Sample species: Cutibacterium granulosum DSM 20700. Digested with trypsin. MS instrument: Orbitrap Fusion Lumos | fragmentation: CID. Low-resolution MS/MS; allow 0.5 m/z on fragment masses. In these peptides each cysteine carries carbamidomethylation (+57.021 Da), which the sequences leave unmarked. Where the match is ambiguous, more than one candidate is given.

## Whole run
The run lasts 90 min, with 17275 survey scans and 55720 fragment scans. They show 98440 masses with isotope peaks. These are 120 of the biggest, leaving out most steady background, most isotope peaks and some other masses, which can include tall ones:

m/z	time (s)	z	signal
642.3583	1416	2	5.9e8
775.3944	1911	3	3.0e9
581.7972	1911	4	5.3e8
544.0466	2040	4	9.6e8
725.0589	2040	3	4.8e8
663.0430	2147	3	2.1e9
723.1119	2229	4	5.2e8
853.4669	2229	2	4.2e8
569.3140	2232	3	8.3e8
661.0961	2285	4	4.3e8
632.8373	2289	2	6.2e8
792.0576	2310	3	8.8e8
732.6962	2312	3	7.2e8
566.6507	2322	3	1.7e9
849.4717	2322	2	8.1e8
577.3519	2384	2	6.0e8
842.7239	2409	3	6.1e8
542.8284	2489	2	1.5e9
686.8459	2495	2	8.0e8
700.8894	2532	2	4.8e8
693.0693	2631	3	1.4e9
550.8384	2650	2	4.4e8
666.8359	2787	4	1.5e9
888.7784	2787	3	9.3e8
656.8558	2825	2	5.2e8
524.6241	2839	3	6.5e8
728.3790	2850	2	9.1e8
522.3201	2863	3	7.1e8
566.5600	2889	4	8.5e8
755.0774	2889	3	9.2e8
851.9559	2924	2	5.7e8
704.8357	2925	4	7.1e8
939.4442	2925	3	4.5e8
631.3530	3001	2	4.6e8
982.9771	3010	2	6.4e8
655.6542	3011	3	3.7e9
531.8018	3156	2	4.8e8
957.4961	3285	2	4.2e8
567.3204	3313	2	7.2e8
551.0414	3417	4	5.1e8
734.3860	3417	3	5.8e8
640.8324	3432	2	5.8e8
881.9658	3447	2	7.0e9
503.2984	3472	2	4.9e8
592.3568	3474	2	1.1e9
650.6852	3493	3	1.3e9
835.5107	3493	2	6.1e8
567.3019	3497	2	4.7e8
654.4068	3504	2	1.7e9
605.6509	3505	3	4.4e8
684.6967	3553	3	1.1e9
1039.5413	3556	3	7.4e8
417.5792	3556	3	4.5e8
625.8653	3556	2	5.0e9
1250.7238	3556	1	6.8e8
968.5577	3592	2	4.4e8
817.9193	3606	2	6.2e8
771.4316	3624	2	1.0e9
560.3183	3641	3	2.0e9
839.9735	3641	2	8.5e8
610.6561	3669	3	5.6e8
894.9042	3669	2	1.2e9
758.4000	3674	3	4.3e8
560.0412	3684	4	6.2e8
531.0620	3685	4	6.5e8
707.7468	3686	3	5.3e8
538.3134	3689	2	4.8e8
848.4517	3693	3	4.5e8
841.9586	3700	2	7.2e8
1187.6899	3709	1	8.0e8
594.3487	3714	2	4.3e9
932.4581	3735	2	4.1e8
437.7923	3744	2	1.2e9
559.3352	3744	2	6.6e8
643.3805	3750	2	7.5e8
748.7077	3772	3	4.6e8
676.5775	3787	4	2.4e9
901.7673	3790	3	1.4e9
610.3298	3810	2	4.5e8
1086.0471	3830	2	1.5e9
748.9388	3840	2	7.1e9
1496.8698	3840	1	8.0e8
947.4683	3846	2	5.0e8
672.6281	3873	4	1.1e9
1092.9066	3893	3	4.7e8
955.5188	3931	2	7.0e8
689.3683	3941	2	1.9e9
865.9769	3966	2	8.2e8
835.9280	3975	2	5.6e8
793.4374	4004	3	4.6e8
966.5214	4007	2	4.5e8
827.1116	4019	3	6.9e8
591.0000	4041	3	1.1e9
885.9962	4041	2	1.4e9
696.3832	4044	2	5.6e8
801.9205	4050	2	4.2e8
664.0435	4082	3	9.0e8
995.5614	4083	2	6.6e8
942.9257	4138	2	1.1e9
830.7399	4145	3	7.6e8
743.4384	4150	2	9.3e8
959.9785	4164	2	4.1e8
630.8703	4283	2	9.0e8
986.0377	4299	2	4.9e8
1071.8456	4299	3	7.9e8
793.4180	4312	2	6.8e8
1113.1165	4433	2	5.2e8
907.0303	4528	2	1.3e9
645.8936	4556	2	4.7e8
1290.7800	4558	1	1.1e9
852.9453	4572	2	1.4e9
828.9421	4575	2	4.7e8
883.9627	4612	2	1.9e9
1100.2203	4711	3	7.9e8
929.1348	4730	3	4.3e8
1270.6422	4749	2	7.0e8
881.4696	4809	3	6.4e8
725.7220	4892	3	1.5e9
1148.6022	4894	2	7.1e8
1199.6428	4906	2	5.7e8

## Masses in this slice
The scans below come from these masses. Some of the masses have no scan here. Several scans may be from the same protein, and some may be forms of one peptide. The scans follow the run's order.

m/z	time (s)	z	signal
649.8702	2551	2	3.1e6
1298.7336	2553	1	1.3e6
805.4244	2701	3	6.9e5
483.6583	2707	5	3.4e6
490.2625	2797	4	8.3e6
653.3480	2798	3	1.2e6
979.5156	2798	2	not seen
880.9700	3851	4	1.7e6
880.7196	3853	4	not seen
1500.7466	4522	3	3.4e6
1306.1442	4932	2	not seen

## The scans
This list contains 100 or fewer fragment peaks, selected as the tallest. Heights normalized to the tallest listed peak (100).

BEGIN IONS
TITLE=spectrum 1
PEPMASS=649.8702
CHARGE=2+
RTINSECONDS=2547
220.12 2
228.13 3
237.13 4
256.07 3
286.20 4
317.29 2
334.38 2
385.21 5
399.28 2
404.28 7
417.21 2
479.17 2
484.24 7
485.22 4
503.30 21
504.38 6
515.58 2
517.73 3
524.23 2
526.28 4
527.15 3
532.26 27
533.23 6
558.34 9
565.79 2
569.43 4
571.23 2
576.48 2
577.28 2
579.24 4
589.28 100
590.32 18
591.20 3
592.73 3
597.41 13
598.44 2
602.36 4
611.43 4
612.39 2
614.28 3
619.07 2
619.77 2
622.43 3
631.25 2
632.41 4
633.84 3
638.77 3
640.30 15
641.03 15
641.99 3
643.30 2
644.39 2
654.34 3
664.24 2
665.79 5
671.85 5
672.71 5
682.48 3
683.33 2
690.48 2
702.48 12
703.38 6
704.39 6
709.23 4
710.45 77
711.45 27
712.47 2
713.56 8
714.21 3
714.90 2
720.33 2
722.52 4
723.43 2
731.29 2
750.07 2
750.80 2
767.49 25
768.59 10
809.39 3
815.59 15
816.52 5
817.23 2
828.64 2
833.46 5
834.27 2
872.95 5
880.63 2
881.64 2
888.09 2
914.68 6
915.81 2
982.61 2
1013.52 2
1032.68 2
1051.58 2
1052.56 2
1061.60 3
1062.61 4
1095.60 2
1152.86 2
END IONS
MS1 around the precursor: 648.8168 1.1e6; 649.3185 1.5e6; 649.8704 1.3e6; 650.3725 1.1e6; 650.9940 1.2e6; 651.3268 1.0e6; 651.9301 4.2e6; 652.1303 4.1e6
Peak identities: 589.28 is y7; 710.45 is b7; 532.26 is y6; 711.45 is b7 M+1; 767.49 is b8; 590.32 is y7 M+1; 641.03 is prec-H2O++; 815.59 is y9; 597.41 is b6; 702.48 is y8; 768.59 is b8 M+1; 484.24 is b5; 533.23 is y6 M+1; 703.38 is y8 M+1; 385.21 is b4; 816.52 is y9 M+1; 569.43 is a6; 286.20 is b3; 682.48 is a7; 1013.52 is y11; 598.44 is b6 M+1
Candidate peptides: {"GEVVVILGPSGSGK": "high"}
Source protein: ABC-type polar-amino-acid transporter (H641_03697, U1FCA0)

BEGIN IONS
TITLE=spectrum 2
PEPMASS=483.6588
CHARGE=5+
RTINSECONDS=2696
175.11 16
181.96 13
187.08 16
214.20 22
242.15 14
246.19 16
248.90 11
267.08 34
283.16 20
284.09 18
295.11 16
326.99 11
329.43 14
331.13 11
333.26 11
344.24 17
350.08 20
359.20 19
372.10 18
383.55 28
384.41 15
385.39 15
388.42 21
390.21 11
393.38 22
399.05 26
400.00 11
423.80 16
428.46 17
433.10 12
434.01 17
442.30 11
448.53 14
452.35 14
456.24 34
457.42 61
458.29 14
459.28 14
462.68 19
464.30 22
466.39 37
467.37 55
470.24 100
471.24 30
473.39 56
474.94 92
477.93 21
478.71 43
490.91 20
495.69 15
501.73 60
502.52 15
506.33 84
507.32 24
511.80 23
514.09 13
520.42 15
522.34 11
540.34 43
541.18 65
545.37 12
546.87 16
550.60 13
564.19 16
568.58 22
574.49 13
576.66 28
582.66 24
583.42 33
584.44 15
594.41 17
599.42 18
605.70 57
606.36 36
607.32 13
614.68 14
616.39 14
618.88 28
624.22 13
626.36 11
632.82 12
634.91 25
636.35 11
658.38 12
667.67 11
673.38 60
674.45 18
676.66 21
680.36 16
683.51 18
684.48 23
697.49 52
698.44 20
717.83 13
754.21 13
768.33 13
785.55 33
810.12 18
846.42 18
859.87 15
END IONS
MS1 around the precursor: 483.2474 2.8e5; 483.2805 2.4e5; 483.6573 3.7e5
Peak identities: 470.24 is y4; 457.42 is b4 or b8++; 501.73 is y13+++; 697.49 is y6; 583.42 is y5; 471.24 is y4 M+1; 698.44 is y6 M+1; 810.12 is b14++; 594.41 is b5; 584.44 is y5 M+1
Candidate peptides: {"DVNKHFGDLHVLQDVNLSVHK": "high"}
Source protein: ABC-type polar-amino-acid transporter (H641_03697, U1FCA0)

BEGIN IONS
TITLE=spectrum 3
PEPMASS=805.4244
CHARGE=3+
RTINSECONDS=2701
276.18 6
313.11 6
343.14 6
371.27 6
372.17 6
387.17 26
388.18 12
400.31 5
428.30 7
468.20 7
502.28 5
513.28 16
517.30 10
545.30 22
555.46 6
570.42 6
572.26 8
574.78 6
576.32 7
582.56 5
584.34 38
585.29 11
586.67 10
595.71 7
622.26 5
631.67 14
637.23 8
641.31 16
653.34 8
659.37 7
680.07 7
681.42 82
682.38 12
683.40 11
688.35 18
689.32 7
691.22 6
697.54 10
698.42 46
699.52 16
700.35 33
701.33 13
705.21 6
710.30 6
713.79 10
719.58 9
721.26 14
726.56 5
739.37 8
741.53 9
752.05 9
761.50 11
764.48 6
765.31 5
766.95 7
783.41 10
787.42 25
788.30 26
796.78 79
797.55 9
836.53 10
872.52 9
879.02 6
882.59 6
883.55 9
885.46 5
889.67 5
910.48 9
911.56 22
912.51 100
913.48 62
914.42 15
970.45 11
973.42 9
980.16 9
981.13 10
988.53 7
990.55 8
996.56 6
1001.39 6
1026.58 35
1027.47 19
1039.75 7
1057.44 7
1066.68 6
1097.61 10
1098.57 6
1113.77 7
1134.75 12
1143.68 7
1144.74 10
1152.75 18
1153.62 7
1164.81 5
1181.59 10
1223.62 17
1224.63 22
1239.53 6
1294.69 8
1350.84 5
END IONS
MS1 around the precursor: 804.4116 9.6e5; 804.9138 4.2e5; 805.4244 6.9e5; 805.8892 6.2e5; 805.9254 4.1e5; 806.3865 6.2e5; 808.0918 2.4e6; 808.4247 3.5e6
Peak identities: 796.78 is y7; 1026.58 is b9; 911.56 is y8; 1027.47 is b9 M+1; 688.35 is b12++; 1152.75 is y10; 1134.75 is b20++; 697.54 is y6; 741.53 is b6; 1153.62 is y10 M+1; 576.32 is b5-H2O; 1039.75 is y9; 371.27 is b6++; 885.46 is a8; 582.56 is b10++
Candidate peptides: {"DVNKHFGDLHVLQDVNLSVHK": "high"}
Source protein: ABC-type polar-amino-acid transporter (H641_03697, U1FCA0)

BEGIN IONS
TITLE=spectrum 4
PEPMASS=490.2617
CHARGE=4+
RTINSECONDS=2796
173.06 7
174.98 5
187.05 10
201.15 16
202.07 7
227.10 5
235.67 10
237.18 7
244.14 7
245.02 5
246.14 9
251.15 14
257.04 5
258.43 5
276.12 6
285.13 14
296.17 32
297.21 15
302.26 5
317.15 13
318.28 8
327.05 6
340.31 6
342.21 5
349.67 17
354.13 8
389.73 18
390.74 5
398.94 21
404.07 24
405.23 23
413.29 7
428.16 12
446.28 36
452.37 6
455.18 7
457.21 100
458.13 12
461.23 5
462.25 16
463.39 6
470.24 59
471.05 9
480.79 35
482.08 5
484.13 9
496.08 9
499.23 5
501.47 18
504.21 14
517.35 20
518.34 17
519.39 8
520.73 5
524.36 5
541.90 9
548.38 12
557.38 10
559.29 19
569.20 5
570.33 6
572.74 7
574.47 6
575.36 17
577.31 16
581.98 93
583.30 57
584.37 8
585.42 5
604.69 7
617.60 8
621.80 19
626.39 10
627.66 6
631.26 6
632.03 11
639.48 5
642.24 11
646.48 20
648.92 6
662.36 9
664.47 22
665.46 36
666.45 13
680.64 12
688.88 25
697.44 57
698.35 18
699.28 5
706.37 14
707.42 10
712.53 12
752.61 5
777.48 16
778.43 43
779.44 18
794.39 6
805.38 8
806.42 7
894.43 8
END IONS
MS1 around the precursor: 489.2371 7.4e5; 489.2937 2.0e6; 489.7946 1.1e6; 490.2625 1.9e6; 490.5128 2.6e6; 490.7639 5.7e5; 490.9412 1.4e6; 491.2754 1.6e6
Relative to scan 3, the neutral mass is about 456.23 Da lighter. Recurring here: that scan's y6. Shifted by that mass, divided by the ion's charge: that scan's b6 to 285.13 (b2 here), b9 to 570.33 (b5 here), b10++ to 354.13 (b6++ here), y9 to 583.30 (y5 here).
Peak identities: 457.21 is b4; 581.98 is b10++; 470.24 is y4; 583.30 is y5; 697.44 is y6; 778.43 is a7 or y7-H2O; 398.94 is y7++; 698.35 is y6 M+1; 285.13 is b2; 458.13 is b4 M+1; 626.39 is y11++; 471.05 is y4 M+1; 354.13 is b6++; 584.37 is y5 M+1; 570.33 is b5; 257.04 is a2; 342.21 is b3; 524.36 is b9++
Candidate peptides: {"HFGDLHVLQDVNLSVHK": "high"}
Source protein: ABC-type polar-amino-acid transporter (H641_03697, U1FCA0)

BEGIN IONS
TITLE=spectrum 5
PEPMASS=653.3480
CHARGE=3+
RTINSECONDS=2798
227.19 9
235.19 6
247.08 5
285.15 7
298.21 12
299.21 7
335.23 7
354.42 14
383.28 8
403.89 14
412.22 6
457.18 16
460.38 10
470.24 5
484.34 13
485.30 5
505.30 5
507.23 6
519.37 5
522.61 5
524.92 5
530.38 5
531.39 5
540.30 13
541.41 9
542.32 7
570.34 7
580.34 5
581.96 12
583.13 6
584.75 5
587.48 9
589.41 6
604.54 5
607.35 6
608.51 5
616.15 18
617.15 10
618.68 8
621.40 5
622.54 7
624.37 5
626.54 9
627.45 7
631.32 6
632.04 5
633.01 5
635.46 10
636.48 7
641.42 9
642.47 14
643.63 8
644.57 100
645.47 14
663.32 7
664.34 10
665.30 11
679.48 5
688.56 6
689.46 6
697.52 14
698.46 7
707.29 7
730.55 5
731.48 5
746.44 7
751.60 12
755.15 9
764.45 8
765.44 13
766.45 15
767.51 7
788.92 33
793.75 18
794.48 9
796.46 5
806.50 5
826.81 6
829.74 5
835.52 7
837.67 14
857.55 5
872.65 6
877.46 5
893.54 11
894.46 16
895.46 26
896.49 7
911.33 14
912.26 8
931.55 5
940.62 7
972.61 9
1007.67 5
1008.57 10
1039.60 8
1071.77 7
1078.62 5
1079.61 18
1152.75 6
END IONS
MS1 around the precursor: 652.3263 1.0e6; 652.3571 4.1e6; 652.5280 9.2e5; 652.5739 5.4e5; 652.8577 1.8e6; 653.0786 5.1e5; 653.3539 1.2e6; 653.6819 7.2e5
The same neutral mass as scan 4, at another charge and at about the same time. The peaks in common include scan 4's b2, b4, b5, b6++, b10++, y4, y6 and y11++.
Peak identities: 457.18 is b4; 403.89 is b7++; 697.52 is y6; 911.33 is y16++ or y8; 354.42 is b6++; 837.67 is y15++; 751.60 is y13++; 581.96 is b10++; 460.38 is b8++; 626.54 is y11++; 1039.60 is y9; 383.28 is y3; 285.15 is b2; 707.29 is b6; 570.34 is b5; 698.46 is y6 M+1; 1152.75 is y10; 631.32 is b11++; 796.46 is y7; 806.50 is b7; 470.24 is y4
Candidate peptides: {"HFGDLHVLQDVNLSVHK": "high"}
Source protein: ABC-type polar-amino-acid transporter (H641_03697, U1FCA0)

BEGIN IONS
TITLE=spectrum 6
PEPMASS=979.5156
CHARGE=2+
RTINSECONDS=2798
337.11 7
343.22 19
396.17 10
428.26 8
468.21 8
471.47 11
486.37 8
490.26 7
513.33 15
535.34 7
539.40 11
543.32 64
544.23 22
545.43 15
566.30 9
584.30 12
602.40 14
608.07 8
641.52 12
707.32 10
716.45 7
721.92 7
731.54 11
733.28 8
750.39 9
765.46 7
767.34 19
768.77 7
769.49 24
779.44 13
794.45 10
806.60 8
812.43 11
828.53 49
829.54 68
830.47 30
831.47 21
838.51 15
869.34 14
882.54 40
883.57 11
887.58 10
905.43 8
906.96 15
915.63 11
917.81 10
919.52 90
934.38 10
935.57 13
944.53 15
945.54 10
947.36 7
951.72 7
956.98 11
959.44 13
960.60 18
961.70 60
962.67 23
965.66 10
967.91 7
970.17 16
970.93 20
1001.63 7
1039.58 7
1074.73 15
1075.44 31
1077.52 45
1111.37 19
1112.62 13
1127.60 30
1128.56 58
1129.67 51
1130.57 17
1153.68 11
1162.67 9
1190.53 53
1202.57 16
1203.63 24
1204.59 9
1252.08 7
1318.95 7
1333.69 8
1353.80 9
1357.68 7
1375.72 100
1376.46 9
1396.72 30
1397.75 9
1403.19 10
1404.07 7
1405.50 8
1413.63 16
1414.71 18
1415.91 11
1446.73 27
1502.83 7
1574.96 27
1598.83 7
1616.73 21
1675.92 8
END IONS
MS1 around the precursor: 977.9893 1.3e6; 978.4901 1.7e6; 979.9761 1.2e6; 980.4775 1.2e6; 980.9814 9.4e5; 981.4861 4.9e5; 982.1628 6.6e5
Same neutral mass as scan 5, in a different charge state and at about the same time. Recurring here: scan 5's b6, b7 and y9.
Peak identities: 1375.72 is b12; 919.52 is b8; 1616.73 is y14; 707.32 is b6; 1162.67 is b10; 566.30 is y5-NH3; 806.60 is b7; 1039.58 is y9; 1357.68 is b12-H2O; 1598.83 is y14-H2O
Candidate peptides: {"HFGDLHVLQDVNLSVHK": "medium"}
Source protein: ABC-type polar-amino-acid transporter (H641_03697, U1FCA0), if the peptide is right

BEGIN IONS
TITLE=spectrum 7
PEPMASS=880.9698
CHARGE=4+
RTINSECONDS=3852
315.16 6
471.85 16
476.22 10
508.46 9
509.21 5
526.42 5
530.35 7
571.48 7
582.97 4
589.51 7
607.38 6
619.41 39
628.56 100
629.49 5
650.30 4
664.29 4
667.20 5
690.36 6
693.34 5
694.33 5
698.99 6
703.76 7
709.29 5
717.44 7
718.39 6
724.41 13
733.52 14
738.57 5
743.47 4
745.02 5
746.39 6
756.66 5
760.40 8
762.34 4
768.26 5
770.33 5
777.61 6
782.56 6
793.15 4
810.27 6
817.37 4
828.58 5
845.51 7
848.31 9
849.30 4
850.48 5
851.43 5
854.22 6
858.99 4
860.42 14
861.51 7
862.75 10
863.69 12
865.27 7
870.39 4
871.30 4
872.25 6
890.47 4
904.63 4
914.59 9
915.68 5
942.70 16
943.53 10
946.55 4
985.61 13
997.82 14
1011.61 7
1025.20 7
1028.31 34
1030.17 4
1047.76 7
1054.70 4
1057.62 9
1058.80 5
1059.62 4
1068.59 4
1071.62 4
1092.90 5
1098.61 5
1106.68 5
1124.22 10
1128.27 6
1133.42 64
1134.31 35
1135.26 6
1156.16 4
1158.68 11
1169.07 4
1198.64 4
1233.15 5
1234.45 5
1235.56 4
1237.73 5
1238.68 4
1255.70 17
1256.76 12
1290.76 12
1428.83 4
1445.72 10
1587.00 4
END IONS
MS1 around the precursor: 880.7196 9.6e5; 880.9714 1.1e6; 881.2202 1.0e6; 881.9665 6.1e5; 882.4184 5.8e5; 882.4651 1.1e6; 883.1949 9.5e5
Peak identities: 628.56 is y11++; 1133.42 is b20++; 1028.31 is b18++; 1255.70 is y11; 942.70 is y8; 997.82 is y17++; 733.52 is y13++; 1256.76 is y11 M+1; 1158.68 is y10; 476.22 is y4; 943.53 is y8 M+1; 1057.62 is y9; 845.51 is y7; 589.51 is y5; 717.44 is y6; 1058.80 is y9 M+1; 1237.73 is y11-H2O
Candidate peptides: {"TINRLETIDSGTILFHN[Deamidated]EPLPTDPQQLSTLR": "low", "TINRLETIDSGTILFHNEPLPTDPQQLSTLR isolated at M+1": "very low"}
A deamidated peptide is hard to tell from a heavier isotope of the unmodified one.
Source protein: ABC-type polar-amino-acid transporter (H641_03697, U1FCA0)

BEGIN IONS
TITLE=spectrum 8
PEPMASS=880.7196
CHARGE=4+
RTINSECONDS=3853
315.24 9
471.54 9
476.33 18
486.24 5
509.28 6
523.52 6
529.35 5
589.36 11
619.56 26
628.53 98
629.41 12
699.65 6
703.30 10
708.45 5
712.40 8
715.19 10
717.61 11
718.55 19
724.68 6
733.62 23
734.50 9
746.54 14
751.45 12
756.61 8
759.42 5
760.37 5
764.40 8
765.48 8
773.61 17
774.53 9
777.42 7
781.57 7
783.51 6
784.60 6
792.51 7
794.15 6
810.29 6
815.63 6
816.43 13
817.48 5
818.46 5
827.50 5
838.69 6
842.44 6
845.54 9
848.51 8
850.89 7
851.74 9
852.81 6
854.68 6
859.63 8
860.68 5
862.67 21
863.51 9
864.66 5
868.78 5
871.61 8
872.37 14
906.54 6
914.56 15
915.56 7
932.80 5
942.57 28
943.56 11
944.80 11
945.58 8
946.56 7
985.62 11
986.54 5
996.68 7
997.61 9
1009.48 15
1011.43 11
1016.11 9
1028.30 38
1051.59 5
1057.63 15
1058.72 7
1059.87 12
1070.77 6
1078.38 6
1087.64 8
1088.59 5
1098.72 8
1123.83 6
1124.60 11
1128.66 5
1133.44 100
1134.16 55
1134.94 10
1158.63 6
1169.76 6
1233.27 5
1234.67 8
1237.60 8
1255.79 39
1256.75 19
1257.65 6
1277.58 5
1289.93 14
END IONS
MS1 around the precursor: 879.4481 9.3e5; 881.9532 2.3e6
Peak identities: 1133.44 is b20++; 628.53 is y11++; 1255.79 is y11; 1028.30 is b18++; 942.57 is y8; 733.62 is y13++; 1256.75 is y11 M+1; 476.33 is y4; 1057.63 is y9; 1289.93 is b23++; 943.56 is y8 M+1; 717.61 is y6; 589.36 is y5; 471.54 is b8++; 845.54 is y7; 1058.72 is y9 M+1; 1158.63 is y10; 906.54 is b16++; 827.50 is y7-H2O
Candidate peptides: {"TINRLETIDSGTILFHNEPLPTDPQQLSTLR": "fairly high"}
Source protein: ABC-type polar-amino-acid transporter (H641_03697, U1FCA0)

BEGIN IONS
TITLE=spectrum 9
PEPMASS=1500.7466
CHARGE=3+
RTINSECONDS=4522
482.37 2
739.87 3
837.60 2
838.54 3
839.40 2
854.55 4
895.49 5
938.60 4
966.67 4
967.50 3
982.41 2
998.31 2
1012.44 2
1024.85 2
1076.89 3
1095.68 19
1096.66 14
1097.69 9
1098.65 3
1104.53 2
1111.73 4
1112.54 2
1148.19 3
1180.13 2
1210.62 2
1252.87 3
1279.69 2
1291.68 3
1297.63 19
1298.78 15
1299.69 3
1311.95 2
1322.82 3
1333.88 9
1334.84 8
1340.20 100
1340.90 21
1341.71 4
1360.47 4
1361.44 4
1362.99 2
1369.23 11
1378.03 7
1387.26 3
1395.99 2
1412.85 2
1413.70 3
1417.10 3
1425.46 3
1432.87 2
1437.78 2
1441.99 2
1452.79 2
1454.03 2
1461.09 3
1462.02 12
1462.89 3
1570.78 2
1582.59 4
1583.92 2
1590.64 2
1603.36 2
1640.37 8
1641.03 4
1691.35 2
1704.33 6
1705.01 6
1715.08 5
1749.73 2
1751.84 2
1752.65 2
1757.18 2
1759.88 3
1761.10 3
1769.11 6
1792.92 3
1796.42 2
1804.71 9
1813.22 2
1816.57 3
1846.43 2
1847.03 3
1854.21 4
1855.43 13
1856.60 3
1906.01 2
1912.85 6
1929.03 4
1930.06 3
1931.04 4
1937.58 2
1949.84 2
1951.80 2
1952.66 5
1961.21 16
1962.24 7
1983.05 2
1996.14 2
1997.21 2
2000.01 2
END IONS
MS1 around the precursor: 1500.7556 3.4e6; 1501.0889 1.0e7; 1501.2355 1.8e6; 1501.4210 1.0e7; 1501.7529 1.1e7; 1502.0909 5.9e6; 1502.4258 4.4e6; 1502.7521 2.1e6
Peak identities: -
Candidate peptides: unknown

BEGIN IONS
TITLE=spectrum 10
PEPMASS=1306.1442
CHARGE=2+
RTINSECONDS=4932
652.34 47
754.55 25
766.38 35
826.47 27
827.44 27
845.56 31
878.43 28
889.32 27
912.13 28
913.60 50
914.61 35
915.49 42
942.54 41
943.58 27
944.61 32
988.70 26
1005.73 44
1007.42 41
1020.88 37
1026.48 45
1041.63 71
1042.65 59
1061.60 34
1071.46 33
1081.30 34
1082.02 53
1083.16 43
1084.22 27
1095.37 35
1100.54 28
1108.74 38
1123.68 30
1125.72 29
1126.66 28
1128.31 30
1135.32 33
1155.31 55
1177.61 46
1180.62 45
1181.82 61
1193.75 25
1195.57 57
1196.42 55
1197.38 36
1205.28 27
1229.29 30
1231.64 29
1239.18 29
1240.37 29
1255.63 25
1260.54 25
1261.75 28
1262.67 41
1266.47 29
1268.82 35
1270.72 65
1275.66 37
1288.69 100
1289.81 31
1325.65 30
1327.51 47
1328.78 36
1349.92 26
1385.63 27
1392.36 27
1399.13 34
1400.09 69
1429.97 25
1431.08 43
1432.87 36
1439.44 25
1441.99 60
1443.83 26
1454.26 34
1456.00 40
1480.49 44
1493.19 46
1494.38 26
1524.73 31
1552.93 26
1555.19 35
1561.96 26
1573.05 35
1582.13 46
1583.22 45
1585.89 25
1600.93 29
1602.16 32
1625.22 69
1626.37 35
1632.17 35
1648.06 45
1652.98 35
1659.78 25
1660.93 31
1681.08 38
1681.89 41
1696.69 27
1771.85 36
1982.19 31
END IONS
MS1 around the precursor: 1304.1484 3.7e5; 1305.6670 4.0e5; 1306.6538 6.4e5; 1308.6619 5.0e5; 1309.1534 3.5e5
Peak identities: -
Candidate peptides: unknown

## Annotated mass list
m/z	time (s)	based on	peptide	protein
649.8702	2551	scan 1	GEVVVILGPSGSGK	ABC-type polar-amino-acid transporter (U1FCA0)
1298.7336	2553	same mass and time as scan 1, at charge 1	GEVVVILGPSGSGK	ABC-type polar-amino-acid transporter (U1FCA0)
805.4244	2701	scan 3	DVNKHFGDLHVLQDVNLSVHK	ABC-type polar-amino-acid transporter (U1FCA0)
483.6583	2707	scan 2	DVNKHFGDLHVLQDVNLSVHK	ABC-type polar-amino-acid transporter (U1FCA0)
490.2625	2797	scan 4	HFGDLHVLQDVNLSVHK	ABC-type polar-amino-acid transporter (U1FCA0)
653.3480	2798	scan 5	HFGDLHVLQDVNLSVHK	ABC-type polar-amino-acid transporter (U1FCA0)
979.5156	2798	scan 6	HFGDLHVLQDVNLSVHK (uncertain)	ABC-type polar-amino-acid transporter (U1FCA0), if the peptide is right
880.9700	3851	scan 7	TINRLETIDSGTILFHN[Deamidated]EPLPTDPQQLSTLR (uncertain)	ABC-type polar-amino-acid transporter (U1FCA0)
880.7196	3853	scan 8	TINRLETIDSGTILFHNEPLPTDPQQLSTLR	ABC-type polar-amino-acid transporter (U1FCA0)
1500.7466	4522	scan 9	unassigned	-
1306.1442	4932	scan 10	unassigned	-

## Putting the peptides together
- Scans 1, 2, 3, 4, 5, 7 and 8: 4 peptides of ABC-type polar-amino-acid transporter (H641_03697, U1FCA0). These scans cover residues 20-54 and 60-90 of its 255 residues. Scan 6 may belong here too.